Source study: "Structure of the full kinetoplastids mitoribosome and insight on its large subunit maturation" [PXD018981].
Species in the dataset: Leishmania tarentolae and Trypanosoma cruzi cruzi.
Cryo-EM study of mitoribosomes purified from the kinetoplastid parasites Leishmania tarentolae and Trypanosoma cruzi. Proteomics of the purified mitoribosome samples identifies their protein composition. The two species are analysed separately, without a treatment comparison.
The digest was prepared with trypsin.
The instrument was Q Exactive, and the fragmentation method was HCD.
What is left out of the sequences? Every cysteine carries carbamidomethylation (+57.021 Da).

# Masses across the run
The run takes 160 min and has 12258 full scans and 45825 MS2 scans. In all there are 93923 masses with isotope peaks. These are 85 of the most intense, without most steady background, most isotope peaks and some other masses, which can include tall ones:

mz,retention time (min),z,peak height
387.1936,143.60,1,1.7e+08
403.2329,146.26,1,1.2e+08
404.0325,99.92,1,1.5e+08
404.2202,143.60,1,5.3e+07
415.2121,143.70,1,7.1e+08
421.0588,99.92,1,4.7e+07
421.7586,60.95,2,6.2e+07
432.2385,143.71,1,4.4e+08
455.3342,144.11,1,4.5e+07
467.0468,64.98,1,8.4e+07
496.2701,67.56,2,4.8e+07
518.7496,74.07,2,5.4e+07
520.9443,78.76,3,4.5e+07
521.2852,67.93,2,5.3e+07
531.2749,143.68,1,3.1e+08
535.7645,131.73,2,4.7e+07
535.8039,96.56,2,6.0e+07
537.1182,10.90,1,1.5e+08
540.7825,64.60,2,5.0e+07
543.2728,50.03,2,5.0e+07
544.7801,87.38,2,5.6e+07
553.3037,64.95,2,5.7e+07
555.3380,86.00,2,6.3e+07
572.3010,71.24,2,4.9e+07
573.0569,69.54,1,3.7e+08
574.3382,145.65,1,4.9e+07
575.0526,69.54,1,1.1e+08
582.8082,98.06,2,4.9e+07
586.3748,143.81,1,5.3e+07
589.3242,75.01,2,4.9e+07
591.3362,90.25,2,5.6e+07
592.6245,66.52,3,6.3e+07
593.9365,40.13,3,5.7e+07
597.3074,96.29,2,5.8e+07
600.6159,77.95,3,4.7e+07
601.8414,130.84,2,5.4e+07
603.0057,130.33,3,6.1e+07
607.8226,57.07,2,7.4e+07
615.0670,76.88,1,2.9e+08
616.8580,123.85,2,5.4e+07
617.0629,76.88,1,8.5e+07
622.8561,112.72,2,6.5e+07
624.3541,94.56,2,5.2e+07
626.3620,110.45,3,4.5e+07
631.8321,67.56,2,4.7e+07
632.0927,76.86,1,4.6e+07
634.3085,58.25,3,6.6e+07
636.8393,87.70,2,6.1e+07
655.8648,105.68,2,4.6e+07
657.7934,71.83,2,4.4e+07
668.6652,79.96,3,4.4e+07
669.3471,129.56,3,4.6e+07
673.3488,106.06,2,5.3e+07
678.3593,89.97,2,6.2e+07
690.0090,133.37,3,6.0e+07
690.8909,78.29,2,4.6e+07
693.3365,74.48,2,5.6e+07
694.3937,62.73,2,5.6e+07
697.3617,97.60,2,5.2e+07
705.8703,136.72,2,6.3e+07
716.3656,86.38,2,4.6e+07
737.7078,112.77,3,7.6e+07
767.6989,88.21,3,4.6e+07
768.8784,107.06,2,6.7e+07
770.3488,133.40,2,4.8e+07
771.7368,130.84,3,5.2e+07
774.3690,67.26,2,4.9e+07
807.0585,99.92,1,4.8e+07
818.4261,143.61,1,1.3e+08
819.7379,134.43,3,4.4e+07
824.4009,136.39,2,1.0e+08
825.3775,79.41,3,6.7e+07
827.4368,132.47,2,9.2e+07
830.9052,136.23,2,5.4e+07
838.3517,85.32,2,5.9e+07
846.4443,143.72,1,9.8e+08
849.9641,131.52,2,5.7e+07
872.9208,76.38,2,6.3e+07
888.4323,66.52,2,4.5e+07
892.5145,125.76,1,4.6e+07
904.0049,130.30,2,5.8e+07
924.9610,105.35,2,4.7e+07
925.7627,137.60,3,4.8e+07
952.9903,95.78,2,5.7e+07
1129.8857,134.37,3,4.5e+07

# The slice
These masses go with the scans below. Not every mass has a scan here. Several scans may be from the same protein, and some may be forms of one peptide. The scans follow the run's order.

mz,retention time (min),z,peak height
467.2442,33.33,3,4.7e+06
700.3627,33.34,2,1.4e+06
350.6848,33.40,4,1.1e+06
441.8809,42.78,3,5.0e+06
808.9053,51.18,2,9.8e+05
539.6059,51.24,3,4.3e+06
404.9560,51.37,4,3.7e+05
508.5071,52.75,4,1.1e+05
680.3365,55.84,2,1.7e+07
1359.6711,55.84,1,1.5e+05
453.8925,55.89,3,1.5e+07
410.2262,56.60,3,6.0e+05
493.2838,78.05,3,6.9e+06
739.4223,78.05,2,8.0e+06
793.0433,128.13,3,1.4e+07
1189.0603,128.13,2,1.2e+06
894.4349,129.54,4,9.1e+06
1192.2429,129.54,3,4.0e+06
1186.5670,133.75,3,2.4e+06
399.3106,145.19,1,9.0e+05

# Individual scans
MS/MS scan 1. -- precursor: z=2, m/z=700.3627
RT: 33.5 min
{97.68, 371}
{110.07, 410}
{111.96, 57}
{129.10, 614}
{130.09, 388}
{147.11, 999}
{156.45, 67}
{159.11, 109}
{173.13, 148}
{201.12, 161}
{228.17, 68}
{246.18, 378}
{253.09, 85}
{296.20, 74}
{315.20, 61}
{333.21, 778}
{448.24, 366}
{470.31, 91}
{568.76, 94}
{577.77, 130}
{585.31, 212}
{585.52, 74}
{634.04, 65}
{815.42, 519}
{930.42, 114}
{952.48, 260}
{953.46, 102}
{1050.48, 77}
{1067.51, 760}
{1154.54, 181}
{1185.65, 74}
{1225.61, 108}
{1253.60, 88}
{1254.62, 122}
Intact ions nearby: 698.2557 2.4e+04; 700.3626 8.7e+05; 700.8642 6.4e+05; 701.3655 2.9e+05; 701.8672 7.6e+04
First choice: VTIRDTEHDSVK
Reliability: 99%
Source protein: Uncharacterized protein (LtaPh_1500700, A0A640KBX9)
Fragment ions:
* 147.11 = y1+
* 246.18 = y2+
* 333.21 = y3+
* 448.24 = y4+
* 930.42 = y8+
* 201.12 = b2+
* 470.31 = b4+
* 815.42 = b7+
* 952.48 = b8+
* 1067.51 = b9+
* 1154.54 = b10+
* 577.77 = b10++
* 1253.60 = b11+
* 129.10 = y1-H2O+
* 130.09 = y1-NH3+
* 228.17 = y2-H2O+
* 315.20 = y3-H2O+
* 296.20 = b3-H2O+
* 1050.48 = b9-NH3+
* 568.76 = b10-H2O++
* 173.13 = a2+
* 253.09 = HD internal
* 110.07 = imm(H)

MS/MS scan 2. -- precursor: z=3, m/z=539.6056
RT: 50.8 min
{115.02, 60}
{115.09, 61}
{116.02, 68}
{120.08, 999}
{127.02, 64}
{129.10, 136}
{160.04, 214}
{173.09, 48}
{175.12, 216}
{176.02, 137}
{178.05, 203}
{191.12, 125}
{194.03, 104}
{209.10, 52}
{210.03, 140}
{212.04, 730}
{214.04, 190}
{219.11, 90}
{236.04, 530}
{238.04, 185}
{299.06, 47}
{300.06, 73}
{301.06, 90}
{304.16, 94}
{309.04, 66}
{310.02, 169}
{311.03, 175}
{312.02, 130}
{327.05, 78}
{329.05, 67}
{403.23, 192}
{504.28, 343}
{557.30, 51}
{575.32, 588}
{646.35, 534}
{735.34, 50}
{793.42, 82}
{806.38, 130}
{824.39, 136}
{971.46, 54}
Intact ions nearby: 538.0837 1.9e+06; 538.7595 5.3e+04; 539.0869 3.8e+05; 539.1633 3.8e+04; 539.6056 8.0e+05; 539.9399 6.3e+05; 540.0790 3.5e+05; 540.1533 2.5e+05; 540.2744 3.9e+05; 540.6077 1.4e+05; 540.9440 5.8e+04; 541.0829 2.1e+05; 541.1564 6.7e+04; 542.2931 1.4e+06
First choice: EKAHTGEAFAATVER
Reliability: 99%
Source protein: Uncharacterized protein (LtaPh_1500700, A0A640KBX9)
Fragment ions:
* 175.12 = y1+
* 304.16 = y2+
* 403.23 = y3+
* 504.28 = y4+
* 575.32 = y5+
* 646.35 = y6+
* 793.42 = y7+
* 824.39 = b8+
* 971.46 = b9+
* 557.30 = y5-H2O+
* 735.34 = b7-H2O+
* 806.38 = b8-H2O+
* 173.09 = AT internal
* 191.12 = AF-CO internal
* 209.10 = AH internal
* 219.11 = AF internal
* 120.08 = imm(F)

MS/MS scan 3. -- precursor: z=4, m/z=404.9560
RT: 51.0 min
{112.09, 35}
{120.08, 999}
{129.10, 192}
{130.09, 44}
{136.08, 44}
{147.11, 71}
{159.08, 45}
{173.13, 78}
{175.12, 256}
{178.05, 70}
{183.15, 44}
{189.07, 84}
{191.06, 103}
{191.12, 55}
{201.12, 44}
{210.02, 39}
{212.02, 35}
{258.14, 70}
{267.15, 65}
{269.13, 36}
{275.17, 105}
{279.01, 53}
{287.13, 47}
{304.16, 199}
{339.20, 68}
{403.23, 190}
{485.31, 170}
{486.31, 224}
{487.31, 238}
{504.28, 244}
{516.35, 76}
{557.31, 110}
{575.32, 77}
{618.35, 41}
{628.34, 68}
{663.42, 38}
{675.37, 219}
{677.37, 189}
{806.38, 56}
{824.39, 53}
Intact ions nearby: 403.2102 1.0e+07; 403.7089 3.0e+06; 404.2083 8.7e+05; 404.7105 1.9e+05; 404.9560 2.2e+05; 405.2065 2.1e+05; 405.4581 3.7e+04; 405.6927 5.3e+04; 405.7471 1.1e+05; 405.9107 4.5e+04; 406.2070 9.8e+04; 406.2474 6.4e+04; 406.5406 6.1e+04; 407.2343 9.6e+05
Same neutral mass as scan 2, at another charge and at about the same time. The peaks in common include scan 2's b8+, y1+, y2+, y3+, y4+ and y5+.
First choice: EKAHTGEAFAATVER
Reliability: 99%
Source protein: Uncharacterized protein (LtaPh_1500700, A0A640KBX9)
Fragment ions:
* 175.12 = y1+
* 304.16 = y2+
* 403.23 = y3+
* 504.28 = y4+
* 575.32 = y5+
* 258.14 = b2+
* 824.39 = b8+
* 287.13 = y2-NH3+
* 557.31 = y5-H2O+
* 628.34 = y6-H2O+
* 806.38 = b8-H2O+
* 159.08 = TG internal
* 173.13 = TV-CO internal
* 201.12 = TV internal
* 112.09 = imm(R-NH3)
* 120.08 = imm(F)

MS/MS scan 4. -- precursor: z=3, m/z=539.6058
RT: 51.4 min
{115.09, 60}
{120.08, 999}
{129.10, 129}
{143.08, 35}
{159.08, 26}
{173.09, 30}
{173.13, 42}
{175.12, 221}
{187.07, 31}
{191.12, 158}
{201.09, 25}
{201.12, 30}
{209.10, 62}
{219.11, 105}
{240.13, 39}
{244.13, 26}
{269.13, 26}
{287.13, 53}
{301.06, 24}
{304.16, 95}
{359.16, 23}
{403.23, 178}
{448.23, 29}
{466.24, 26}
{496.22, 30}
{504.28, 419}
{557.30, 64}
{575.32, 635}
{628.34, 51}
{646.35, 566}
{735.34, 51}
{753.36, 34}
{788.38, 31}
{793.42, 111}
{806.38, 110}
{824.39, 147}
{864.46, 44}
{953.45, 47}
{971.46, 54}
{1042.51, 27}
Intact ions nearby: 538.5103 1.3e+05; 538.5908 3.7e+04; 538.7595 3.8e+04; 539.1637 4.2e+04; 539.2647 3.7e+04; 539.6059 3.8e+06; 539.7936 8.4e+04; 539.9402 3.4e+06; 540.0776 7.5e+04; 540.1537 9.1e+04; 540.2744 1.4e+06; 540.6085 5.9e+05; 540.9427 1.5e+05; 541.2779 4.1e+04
The same precursor as scan 2. The peaks in common include scan 2's b9+, y1+, y2+, y3+, y4+, y5+, y6+ and y7+.
First choice: EKAHTGEAFAATVER
Reliability: 99%
Source protein: Uncharacterized protein (LtaPh_1500700, A0A640KBX9)
Fragment ions:
* 175.12 = y1+
* 304.16 = y2+
* 403.23 = y3+
* 504.28 = y4+
* 575.32 = y5+
* 646.35 = y6+
* 793.42 = y7+
* 864.46 = y8+
* 466.24 = b4+
* 753.36 = b7+
* 824.39 = b8+
* 971.46 = b9+
* 287.13 = y2-NH3+
* 244.13 = y4-NH3++
* 557.30 = y5-H2O+
* 628.34 = y6-H2O+
* 240.13 = b2-H2O+
* 448.23 = b4-H2O+
* 735.34 = b7-H2O+
* 806.38 = b8-H2O+
* 953.45 = b9-H2O+
* 115.09 = AA-CO internal
* 143.08 = AA internal
* 159.08 = TG internal
* 173.09 = AT internal
* 173.13 = TV-CO internal
* 187.07 = GE internal
* 191.12 = AF-CO internal
* 201.09 = EA internal
* 201.12 = TV internal
* 209.10 = AH internal
* 219.11 = AF internal
* 359.16 = TGEA internal
* 120.08 = imm(F)

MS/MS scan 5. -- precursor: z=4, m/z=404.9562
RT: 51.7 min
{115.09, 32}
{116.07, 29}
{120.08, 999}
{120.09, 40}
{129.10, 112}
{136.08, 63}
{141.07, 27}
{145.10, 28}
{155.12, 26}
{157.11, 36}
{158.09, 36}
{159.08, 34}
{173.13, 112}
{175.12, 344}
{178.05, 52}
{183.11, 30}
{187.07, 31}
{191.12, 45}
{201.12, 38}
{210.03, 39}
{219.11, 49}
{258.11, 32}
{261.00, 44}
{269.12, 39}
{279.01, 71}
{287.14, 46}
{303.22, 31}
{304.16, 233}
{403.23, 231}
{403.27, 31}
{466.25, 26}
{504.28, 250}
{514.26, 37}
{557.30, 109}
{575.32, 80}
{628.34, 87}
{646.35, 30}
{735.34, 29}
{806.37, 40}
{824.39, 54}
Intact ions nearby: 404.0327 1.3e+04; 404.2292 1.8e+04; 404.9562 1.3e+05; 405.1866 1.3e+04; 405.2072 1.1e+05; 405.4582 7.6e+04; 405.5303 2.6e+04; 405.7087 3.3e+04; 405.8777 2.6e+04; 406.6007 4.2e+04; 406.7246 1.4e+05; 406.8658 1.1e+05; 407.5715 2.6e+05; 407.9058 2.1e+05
The same neutral mass as scan 4, at another charge and at about the same time. Shared peaks include that scan's b4+, b8+, y1+, y2+, y3+, y4+, y5+ and y6+.
First choice: EKAHTGEAFAATVER
Reliability: 99%
Source protein: Uncharacterized protein (LtaPh_1500700, A0A640KBX9)
Fragment ions:
* 175.12 = y1+
* 304.16 = y2+
* 403.23 = y3+
* 504.28 = y4+
* 575.32 = y5+
* 646.35 = y6+
* 466.25 = b4+
* 824.39 = b8+
* 157.11 = y1-H2O+
* 158.09 = y1-NH3+
* 287.14 = y2-NH3+
* 557.30 = y5-H2O+
* 628.34 = y6-H2O+
* 735.34 = b7-H2O+
* 141.07 = TG-H2O internal
* 159.08 = TG internal
* 173.13 = TV-CO internal
* 183.11 = TV-H2O internal
* 187.07 = GE internal
* 191.12 = AF-CO internal
* 201.12 = TV internal
* 219.11 = AF internal
* 258.11 = GEA internal
* 120.08 = imm(F)

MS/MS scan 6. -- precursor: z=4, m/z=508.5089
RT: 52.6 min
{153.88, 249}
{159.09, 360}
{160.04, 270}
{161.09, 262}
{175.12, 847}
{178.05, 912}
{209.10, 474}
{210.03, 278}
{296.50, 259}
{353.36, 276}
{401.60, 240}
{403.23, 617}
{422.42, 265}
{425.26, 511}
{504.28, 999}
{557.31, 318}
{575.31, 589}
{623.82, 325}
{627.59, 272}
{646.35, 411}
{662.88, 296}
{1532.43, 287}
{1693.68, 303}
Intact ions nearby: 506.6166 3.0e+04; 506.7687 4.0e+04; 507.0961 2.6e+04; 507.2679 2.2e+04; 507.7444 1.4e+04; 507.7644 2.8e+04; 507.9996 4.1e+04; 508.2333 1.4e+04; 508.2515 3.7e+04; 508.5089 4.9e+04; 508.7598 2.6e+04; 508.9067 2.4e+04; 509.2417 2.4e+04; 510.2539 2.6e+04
First choice: EQREKAHTGEAFAATVER selected as M+1
Reliability: 90%
Source protein: Uncharacterized protein (LtaPh_1500700, A0A640KBX9)
Fragment ions:
* 175.12 = y1+
* 403.23 = y3+
* 504.28 = y4+
* 575.31 = y5+
* 646.35 = y6+
* 557.31 = y5-H2O+

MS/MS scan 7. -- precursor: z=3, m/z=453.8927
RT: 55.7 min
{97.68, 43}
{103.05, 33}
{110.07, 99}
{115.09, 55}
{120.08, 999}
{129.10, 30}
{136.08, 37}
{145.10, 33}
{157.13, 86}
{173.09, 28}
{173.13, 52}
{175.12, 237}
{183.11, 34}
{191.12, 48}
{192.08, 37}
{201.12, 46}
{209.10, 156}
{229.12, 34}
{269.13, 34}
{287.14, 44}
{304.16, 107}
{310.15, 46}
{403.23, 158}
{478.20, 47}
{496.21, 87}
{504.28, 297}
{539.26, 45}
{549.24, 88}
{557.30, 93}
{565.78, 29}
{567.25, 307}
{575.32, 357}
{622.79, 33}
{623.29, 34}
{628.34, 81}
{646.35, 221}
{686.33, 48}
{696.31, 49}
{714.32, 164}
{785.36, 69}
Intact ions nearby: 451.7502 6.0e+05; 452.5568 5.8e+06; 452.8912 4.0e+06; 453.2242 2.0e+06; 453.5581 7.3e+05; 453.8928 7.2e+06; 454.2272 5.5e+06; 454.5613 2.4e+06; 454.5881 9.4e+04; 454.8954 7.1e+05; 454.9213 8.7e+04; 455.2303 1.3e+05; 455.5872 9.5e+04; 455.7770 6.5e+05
Relative to scan 3, this peptide measures about 257.14 Da lighter. Shared peaks include that scan's y1+, y2+, y3+, y4+ and y5+. Shifted by that mass: scan 3's b8+ to 567.25 (b6+ here).
First choice: AHTGEAFAATVER
Reliability: 99%
Source protein: Uncharacterized protein (LtaPh_1500700, A0A640KBX9)
Fragment ions:
* 175.12 = y1+
* 304.16 = y2+
* 403.23 = y3+
* 504.28 = y4+
* 575.32 = y5+
* 646.35 = y6+
* 209.10 = b2+
* 310.15 = b3+
* 496.21 = b5+
* 567.25 = b6+
* 714.32 = b7+
* 785.36 = b8+
* 287.14 = y2-NH3+
* 557.30 = y5-H2O+
* 628.34 = y6-H2O+
* 478.20 = b5-H2O+
* 549.24 = b6-H2O+
* 696.31 = b7-H2O+
* 539.26 = a6+
* 686.33 = a7+
* 145.10 = AT-CO internal
* 173.09 = AT internal
* 173.13 = TV-CO internal
* 183.11 = TV-H2O internal
* 201.12 = TV internal
* 229.12 = VE internal
* 110.07 = imm(H)
* 120.08 = imm(F)

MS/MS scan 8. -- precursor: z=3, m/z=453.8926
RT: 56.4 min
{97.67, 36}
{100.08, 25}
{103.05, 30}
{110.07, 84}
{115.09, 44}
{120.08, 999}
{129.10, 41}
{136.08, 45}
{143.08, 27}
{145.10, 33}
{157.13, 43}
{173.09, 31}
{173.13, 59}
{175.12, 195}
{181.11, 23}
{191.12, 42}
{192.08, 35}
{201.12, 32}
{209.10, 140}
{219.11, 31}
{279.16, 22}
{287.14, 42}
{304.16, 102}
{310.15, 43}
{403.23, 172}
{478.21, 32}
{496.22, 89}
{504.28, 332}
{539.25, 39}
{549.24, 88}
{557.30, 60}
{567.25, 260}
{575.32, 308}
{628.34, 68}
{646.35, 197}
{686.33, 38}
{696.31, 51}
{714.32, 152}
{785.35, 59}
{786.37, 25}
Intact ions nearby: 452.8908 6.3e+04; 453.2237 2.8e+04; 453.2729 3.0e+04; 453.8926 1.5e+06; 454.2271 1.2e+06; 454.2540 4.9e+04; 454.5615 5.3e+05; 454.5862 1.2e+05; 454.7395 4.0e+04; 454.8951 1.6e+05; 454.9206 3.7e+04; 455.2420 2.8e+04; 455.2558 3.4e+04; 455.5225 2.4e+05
Same precursor as scan 7. Recurring here: that scan's b7+, b8+, y1+, y2+, y3+, y4+, y5+ and y6+.
First choice: AHTGEAFAATVER
Reliability: 99%
Source protein: Uncharacterized protein (LtaPh_1500700, A0A640KBX9)
Fragment ions:
* 175.12 = y1+
* 304.16 = y2+
* 403.23 = y3+
* 504.28 = y4+
* 575.32 = y5+
* 646.35 = y6+
* 209.10 = b2+
* 310.15 = b3+
* 496.22 = b5+
* 567.25 = b6+
* 714.32 = b7+
* 785.35 = b8+
* 287.14 = y2-NH3+
* 557.30 = y5-H2O+
* 279.16 = y5-H2O++
* 628.34 = y6-H2O+
* 478.21 = b5-H2O+
* 549.24 = b6-H2O+
* 696.31 = b7-H2O+
* 181.11 = a2+
* 539.25 = a6+
* 686.33 = a7+
* 115.09 = AA-CO internal
* 143.08 = AA internal
* 145.10 = AT-CO internal
* 173.09 = AT internal
* 173.13 = TV-CO internal
* 191.12 = AF-CO internal
* 201.12 = TV internal
* 219.11 = AF internal
* 110.07 = imm(H)
* 120.08 = imm(F)

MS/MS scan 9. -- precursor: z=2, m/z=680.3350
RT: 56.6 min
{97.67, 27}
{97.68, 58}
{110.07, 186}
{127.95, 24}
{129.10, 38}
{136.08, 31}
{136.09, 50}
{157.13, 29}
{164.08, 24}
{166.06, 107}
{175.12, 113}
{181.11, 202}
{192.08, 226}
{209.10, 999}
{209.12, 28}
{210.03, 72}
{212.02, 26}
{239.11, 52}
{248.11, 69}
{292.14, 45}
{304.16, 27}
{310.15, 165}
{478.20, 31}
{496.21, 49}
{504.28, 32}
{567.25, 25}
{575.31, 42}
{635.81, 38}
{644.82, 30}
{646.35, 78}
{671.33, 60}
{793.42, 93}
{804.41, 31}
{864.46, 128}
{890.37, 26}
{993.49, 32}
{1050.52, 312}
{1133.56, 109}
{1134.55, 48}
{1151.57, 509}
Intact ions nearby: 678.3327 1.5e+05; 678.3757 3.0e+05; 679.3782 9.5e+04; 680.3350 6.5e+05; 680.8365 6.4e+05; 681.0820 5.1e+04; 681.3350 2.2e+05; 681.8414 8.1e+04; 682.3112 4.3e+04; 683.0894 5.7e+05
The same neutral mass as scan 8, in a different charge state and at about the same time. Recurring here: that scan's b3+, b5+, b6+, y1+, y2+, y4+, y5+ and y6+.
First choice: AHTGEAFAATVER
Reliability: 99%
Source protein: Uncharacterized protein (LtaPh_1500700, A0A640KBX9)
Fragment ions:
* 175.12 = y1+
* 304.16 = y2+
* 504.28 = y4+
* 575.31 = y5+
* 646.35 = y6+
* 793.42 = y7+
* 864.46 = y8+
* 993.49 = y9+
* 1050.52 = y10+
* 1151.57 = y11+
* 644.82 = y12++
* 209.10 = b2+
* 310.15 = b3+
* 496.21 = b5+
* 567.25 = b6+
* 1133.56 = y11-H2O+
* 1134.55 = y11-NH3+
* 635.81 = y12-H2O++
* 292.14 = b3-H2O+
* 478.20 = b5-H2O+
* 181.11 = a2+
* 671.33 = parent-H2O++
* 239.11 = HT internal
* 110.07 = imm(H)

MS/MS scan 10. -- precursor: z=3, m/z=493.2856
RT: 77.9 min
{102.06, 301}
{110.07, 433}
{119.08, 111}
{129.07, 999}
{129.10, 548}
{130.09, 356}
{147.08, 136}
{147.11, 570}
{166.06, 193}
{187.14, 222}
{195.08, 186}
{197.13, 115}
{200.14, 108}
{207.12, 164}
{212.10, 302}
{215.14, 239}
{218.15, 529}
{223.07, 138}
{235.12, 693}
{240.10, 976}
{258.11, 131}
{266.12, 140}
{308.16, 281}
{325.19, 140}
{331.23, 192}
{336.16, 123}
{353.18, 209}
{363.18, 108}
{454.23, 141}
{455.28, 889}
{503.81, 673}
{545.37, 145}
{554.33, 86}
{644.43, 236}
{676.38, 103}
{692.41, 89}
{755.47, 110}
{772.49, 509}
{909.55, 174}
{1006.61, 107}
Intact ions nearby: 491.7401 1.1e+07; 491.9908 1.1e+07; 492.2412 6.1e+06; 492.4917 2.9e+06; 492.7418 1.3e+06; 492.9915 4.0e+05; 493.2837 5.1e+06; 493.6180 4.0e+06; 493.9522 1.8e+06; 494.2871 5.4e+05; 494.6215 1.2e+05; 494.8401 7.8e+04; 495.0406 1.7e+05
First choice: EQLTPHQVTLLAK
Reliability: 99%
Source protein: Uncharacterized protein (LtaPh_1500700, A0A640KBX9)
Fragment ions:
* 147.11 = y1+
* 218.15 = y2+
* 331.23 = y3+
* 644.43 = y6+
* 772.49 = y7+
* 909.55 = y8+
* 455.28 = y8++
* 1006.61 = y9+
* 503.81 = y9++
* 554.33 = y10++
* 258.11 = b2+
* 129.10 = y1-H2O+
* 130.09 = y1-NH3+
* 200.14 = y2-H2O+
* 755.47 = y7-NH3+
* 240.10 = b2-H2O+
* 353.18 = b3-H2O+
* 454.23 = b4-H2O+
* 102.06 = a1+
* 187.14 = LT-CO internal
* 197.13 = LT-H2O internal
* 207.12 = PH-CO internal
* 215.14 = LT internal
* 235.12 = PH internal
* 266.12 = HQ internal
* 363.18 = PHQ internal
* 676.38 = PHQVTL internal
* 110.07 = imm(H)

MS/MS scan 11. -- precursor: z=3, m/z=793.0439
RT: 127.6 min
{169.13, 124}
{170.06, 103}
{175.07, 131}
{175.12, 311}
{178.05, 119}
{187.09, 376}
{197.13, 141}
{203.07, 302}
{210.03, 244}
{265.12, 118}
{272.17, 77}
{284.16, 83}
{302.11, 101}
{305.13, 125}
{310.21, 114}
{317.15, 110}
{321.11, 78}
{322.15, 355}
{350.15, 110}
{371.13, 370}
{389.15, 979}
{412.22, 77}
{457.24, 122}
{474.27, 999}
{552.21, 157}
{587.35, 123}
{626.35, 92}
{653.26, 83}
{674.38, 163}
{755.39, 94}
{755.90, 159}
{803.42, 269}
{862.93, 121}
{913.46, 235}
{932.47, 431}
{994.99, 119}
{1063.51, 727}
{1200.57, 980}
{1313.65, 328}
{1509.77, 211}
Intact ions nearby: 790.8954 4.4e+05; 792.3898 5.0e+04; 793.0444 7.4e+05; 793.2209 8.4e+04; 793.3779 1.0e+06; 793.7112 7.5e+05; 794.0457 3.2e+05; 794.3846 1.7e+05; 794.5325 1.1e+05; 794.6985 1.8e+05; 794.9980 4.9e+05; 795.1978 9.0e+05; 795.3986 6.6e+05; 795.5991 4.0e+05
First choice: SDWYTGASPVLHMEESIPTTR
Reliability: 99%
Source protein: Uncharacterized protein (LtaPh_1500700, A0A640KBX9)
Fragment ions:
* 175.12 = y1+
* 474.27 = y4+
* 587.35 = y5+
* 674.38 = y6+
* 803.42 = y7+
* 932.47 = y8+
* 1063.51 = y9+
* 1200.57 = y10+
* 1313.65 = y11+
* 1509.77 = y13+
* 755.39 = y13++
* 862.93 = y16++
* 913.46 = y17++
* 994.99 = y18++
* 203.07 = b2+
* 389.15 = b3+
* 552.21 = b4+
* 653.26 = b5+
* 457.24 = y4-NH3+
* 371.13 = b3-H2O+
* 175.07 = a2+
* 169.13 = PV-CO internal
* 197.13 = PV internal
* 265.12 = YT internal
* 284.16 = SPV internal
* 302.11 = DW internal
* 310.21 = PVL internal
* 317.15 = TGAS internal
* 322.15 = WY-CO internal
* 350.15 = WY internal
* 755.90 = y13++ isotope

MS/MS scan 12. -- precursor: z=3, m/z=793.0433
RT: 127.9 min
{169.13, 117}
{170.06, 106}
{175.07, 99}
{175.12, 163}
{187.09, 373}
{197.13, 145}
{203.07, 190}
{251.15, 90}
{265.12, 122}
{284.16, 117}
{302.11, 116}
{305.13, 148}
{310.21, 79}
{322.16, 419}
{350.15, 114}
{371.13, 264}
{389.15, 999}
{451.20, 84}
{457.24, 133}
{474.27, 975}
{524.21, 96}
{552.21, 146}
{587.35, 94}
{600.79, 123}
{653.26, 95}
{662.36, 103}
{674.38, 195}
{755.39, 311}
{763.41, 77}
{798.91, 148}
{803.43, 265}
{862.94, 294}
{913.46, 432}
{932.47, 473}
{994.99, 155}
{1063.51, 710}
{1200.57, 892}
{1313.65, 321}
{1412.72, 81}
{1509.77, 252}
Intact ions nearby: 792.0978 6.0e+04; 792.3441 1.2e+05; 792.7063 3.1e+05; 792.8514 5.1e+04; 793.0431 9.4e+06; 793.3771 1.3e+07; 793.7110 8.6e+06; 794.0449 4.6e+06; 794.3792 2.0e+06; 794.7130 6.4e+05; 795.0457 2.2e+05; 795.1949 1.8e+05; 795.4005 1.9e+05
Same precursor as scan 11 and at about the same time. Shared peaks include that scan's y9+, y10+, y11+, y13+, y13++, y16++, y17++ and y18++.
First choice: SDWYTGASPVLHMEESIPTTR
Reliability: 99%
Source protein: Uncharacterized protein (LtaPh_1500700, A0A640KBX9)
Fragment ions:
* 175.12 = y1+
* 474.27 = y4+
* 587.35 = y5+
* 674.38 = y6+
* 803.43 = y7+
* 932.47 = y8+
* 1063.51 = y9+
* 1200.57 = y10+
* 600.79 = y10++
* 1313.65 = y11+
* 1412.72 = y12+
* 1509.77 = y13+
* 755.39 = y13++
* 798.91 = y14++
* 862.94 = y16++
* 913.46 = y17++
* 994.99 = y18++
* 203.07 = b2+
* 389.15 = b3+
* 552.21 = b4+
* 653.26 = b5+
* 457.24 = y4-NH3+
* 371.13 = b3-H2O+
* 175.07 = a2+
* 524.21 = a4+
* 169.13 = PV-CO internal
* 197.13 = PV internal
* 251.15 = LH internal
* 265.12 = YT internal
* 284.16 = SPV internal
* 302.11 = DW internal
* 310.21 = PVL internal
* 322.16 = WY-CO internal
* 350.15 = WY internal
* 451.20 = WYT internal

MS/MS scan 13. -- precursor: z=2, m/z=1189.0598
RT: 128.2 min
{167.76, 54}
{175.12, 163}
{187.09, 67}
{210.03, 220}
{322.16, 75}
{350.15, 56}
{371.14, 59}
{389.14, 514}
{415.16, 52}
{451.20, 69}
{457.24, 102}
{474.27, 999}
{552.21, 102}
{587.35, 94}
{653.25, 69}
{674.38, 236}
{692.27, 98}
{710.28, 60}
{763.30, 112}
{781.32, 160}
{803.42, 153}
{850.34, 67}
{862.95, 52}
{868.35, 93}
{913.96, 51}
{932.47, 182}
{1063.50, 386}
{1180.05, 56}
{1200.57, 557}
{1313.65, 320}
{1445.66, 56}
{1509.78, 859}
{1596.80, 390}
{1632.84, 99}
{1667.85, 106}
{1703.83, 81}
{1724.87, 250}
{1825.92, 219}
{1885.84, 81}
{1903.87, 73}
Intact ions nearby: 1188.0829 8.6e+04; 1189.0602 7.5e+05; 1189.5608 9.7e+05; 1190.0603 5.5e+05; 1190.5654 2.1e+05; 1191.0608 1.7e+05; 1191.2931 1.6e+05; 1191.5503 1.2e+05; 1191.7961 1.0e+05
The same neutral mass as scan 12, in a different charge state and at about the same time. Shared peaks include scan 12's y6+, y7+, y8+, y9+, y10+, y11+, y13+ and y16++.
First choice: SDWYTGASPVLHMEESIPTTR
Reliability: 99%
Source protein: Uncharacterized protein (LtaPh_1500700, A0A640KBX9)
Fragment ions:
* 175.12 = y1+
* 474.27 = y4+
* 587.35 = y5+
* 674.38 = y6+
* 803.42 = y7+
* 932.47 = y8+
* 1063.50 = y9+
* 1200.57 = y10+
* 1313.65 = y11+
* 1509.78 = y13+
* 1596.80 = y14+
* 1667.85 = y15+
* 1724.87 = y16+
* 862.95 = y16++
* 1825.92 = y17+
* 389.14 = b3+
* 552.21 = b4+
* 653.25 = b5+
* 710.28 = b6+
* 781.32 = b7+
* 868.35 = b8+
* 1445.66 = b13+
* 1903.87 = b17+
* 457.24 = y4-NH3+
* 371.14 = b3-H2O+
* 692.27 = b6-H2O+
* 763.30 = b7-H2O+
* 850.34 = b8-H2O+
* 1885.84 = b17-H2O+
* 1180.05 = parent-H2O++
* 322.16 = WY-CO internal
* 350.15 = WY internal
* 451.20 = WYT internal

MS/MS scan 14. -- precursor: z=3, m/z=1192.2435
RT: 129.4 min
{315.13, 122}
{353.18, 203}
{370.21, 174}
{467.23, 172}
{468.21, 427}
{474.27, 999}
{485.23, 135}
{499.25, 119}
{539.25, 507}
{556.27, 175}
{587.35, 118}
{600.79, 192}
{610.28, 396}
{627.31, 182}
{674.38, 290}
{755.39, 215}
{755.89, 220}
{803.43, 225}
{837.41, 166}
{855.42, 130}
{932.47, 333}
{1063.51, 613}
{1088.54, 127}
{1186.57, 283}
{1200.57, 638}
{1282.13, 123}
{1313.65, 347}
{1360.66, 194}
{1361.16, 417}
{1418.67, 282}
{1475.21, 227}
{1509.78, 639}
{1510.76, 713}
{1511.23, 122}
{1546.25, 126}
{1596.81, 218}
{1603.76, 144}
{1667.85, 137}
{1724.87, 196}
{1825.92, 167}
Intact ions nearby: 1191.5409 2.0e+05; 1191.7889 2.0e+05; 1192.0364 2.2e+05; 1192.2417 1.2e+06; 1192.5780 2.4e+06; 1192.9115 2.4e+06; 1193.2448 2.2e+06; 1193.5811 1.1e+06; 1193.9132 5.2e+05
Against scan 11, the neutral mass is about 1197.60 Da heavier. Recurring here: that scan's y6+, y7+, y8+, y9+, y10+, y11+, y13+ and y13++.
First choice: QLQDAALDGTGKSDWYTGASPVLHMEESIPTTR
Reliability: 99%
Source protein: Uncharacterized protein (LtaPh_1500700, A0A640KBX9)
Fragment ions:
* 474.27 = y4+
* 587.35 = y5+
* 674.38 = y6+
* 803.43 = y7+
* 932.47 = y8+
* 1063.51 = y9+
* 1200.57 = y10+
* 600.79 = y10++
* 1313.65 = y11+
* 1509.78 = y13+
* 755.39 = y13++
* 1596.81 = y14+
* 1667.85 = y15+
* 1724.87 = y16+
* 1825.92 = y17+
* 1360.66 = y25++
* 370.21 = b3+
* 485.23 = b4+
* 556.27 = b5+
* 627.31 = b6+
* 855.42 = b8+
* 353.18 = b3-NH3+
* 467.23 = b4-H2O+
* 468.21 = b4-NH3+
* 539.25 = b5-NH3+
* 610.28 = b6-NH3+
* 837.41 = b8-H2O+
* 1186.57 = parent-NH3+++
* 315.13 = QDA internal
* 755.89 = y13++ isotope
* 1361.16 = y25++ isotope

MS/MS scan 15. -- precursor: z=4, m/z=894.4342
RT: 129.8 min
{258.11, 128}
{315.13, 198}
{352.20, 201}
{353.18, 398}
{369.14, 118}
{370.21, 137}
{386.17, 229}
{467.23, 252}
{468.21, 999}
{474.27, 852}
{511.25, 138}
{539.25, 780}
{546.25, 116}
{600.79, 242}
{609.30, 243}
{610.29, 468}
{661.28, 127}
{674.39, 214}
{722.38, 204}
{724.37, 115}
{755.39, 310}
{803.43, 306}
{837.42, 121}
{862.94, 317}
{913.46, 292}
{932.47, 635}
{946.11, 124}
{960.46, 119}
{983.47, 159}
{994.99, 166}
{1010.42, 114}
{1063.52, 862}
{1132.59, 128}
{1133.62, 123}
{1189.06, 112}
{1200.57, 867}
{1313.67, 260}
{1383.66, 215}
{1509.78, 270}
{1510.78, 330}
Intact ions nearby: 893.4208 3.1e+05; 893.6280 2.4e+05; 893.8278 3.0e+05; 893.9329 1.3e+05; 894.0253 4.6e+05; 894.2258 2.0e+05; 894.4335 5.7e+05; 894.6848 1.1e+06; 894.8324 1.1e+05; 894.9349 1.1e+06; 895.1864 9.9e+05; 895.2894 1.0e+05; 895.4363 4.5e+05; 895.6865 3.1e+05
Same neutral mass as scan 14, in a different charge state and at about the same time. The peaks in common include that scan's y7+, y8+, y9+, y10+, y10++, y11+, y13+ and y13++.
First choice: QLQDAALDGTGKSDWYTGASPVLHMEESIPTTR
Reliability: 90%
Source protein: Uncharacterized protein (LtaPh_1500700, A0A640KBX9)
Fragment ions:
* 474.27 = y4+
* 674.39 = y6+
* 803.43 = y7+
* 932.47 = y8+
* 1063.52 = y9+
* 1200.57 = y10+
* 600.79 = y10++
* 1313.67 = y11+
* 1509.78 = y13+
* 755.39 = y13++
* 862.94 = y16++
* 913.46 = y17++
* 609.30 = y17+++
* 994.99 = y18++
* 1189.06 = y21++
* 983.47 = y27+++
* 370.21 = b3+
* 352.20 = b3-H2O+
* 353.18 = b3-NH3+
* 467.23 = b4-H2O+
* 468.21 = b4-NH3+
* 539.25 = b5-NH3+
* 610.29 = b6-NH3+
* 722.38 = b7-H2O+
* 837.42 = b8-H2O+
* 1383.66 = b14-NH3+
* 258.11 = DAA internal
* 315.13 = QDA internal
* 386.17 = QDAA internal
* 1510.78 = y13+ isotope

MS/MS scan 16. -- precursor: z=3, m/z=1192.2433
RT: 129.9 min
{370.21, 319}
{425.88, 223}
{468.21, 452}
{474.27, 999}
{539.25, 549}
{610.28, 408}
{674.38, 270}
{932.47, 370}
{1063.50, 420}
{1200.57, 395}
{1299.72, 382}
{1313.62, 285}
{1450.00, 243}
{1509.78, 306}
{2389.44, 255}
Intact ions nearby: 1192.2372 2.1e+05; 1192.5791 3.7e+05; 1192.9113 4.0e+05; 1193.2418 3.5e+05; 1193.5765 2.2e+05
Same neutral mass as scan 15, at another charge and at about the same time. Shared peaks include scan 15's b3+, y4+, y6+, y8+, y9+, y10+ and y13+.
First choice: QLQDAALDGTGKSDWYTGASPVLHMEESIPTTR
Reliability: 60%
Source protein: Uncharacterized protein (LtaPh_1500700, A0A640KBX9), if the peptide is right
Fragment ions:
* 474.27 = y4+
* 674.38 = y6+
* 932.47 = y8+
* 1063.50 = y9+
* 1200.57 = y10+
* 1509.78 = y13+
* 370.21 = b3+
* 468.21 = b4-NH3+
* 539.25 = b5-NH3+
* 610.28 = b6-NH3+
* 1313.62 = b25-NH3++

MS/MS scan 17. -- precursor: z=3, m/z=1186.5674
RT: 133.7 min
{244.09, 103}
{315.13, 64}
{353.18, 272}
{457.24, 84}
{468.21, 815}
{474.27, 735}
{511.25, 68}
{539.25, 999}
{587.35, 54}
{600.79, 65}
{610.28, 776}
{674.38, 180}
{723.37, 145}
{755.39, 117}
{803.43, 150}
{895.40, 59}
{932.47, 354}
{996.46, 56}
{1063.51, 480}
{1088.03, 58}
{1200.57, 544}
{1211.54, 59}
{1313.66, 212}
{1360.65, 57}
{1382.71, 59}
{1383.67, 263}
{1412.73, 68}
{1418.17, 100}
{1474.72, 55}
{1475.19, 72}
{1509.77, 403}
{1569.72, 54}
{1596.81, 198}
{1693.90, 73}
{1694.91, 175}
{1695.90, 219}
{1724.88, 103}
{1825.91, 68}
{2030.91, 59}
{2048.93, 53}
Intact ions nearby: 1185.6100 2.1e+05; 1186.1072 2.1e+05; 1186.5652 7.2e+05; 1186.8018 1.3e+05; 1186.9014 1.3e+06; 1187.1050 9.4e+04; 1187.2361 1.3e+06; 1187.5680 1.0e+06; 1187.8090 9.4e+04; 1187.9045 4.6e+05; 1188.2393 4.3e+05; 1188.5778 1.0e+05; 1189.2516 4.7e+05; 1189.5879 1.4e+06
Relative to scan 15, this peptide measures about 17.03 Da lighter. Shared peaks include scan 15's y7+, y8+, y9+, y10+, y10++, y11+, y13+ and y13++. Shifted by that mass: scan 15's b3+ to 353.18.
First choice: [Gln->pyro-Glu]-QLQDAALDGTGKSDWYTGASPVLHMEESIPTTR
Reliability: 99%
Source protein: Uncharacterized protein (LtaPh_1500700, A0A640KBX9)
Fragment ions:
* 474.27 = y4+
* 587.35 = y5+
* 674.38 = y6+
* 803.43 = y7+
* 932.47 = y8+
* 1063.51 = y9+
* 1200.57 = y10+
* 600.79 = y10++
* 1313.66 = y11+
* 1412.73 = y12+
* 1509.77 = y13+
* 755.39 = y13++
* 1596.81 = y14+
* 1724.88 = y16+
* 1825.91 = y17+
* 1088.03 = y19++
* 1360.65 = y25++
* 1418.17 = y26++
* 1474.72 = y27++
* 353.18 = b3+
* 468.21 = b4+
* 539.25 = b5+
* 610.28 = b6+
* 723.37 = b7+
* 996.46 = b10+
* 1569.72 = b15+
* 2048.93 = b20+
* 457.24 = y4-NH3+
* 2030.91 = b20-H2O+
* 511.25 = a5+
* 244.09 = QD internal
* 315.13 = QDA internal

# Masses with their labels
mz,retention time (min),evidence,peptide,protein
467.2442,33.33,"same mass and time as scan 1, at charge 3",VTIRDTEHDSVK,Uncharacterized protein (A0A640KBX9)
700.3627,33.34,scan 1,VTIRDTEHDSVK,Uncharacterized protein (A0A640KBX9)
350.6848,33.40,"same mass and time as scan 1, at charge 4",VTIRDTEHDSVK,Uncharacterized protein (A0A640KBX9)
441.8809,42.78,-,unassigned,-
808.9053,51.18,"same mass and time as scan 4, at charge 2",EKAHTGEAFAATVER,Uncharacterized protein (A0A640KBX9)
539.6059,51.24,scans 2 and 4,EKAHTGEAFAATVER,Uncharacterized protein (A0A640KBX9)
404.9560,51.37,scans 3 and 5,EKAHTGEAFAATVER,Uncharacterized protein (A0A640KBX9)
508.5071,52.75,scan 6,EQREKAHTGEAFAATVER selected as M+1,Uncharacterized protein (A0A640KBX9)
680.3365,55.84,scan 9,AHTGEAFAATVER,Uncharacterized protein (A0A640KBX9)
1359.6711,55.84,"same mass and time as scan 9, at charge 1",AHTGEAFAATVER,Uncharacterized protein (A0A640KBX9)
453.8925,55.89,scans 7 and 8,AHTGEAFAATVER,Uncharacterized protein (A0A640KBX9)
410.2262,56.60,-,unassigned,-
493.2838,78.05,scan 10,EQLTPHQVTLLAK,Uncharacterized protein (A0A640KBX9)
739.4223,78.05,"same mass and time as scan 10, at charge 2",EQLTPHQVTLLAK,Uncharacterized protein (A0A640KBX9)
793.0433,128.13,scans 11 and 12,SDWYTGASPVLHMEESIPTTR,Uncharacterized protein (A0A640KBX9)
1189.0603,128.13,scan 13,SDWYTGASPVLHMEESIPTTR,Uncharacterized protein (A0A640KBX9)
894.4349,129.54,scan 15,QLQDAALDGTGKSDWYTGASPVLHMEESIPTTR,Uncharacterized protein (A0A640KBX9)
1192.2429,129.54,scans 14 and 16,QLQDAALDGTGKSDWYTGASPVLHMEESIPTTR,Uncharacterized protein (A0A640KBX9)
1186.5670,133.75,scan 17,[Gln->pyro-Glu]-QLQDAALDGTGKSDWYTGASPVLHMEESIPTTR,Uncharacterized protein (A0A640KBX9)
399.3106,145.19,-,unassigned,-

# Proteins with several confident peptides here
- Scans 1, 2, 3, 4, 5, 6, 7, 8, 9, 10, 11, 12, 13, 14, 15 and 17: 7 peptides of Uncharacterized protein (LtaPh_1500700, A0A640KBX9). These scans cover residues 193-223 and 268-312 of its 320 residues. Scan 16 may belong here too.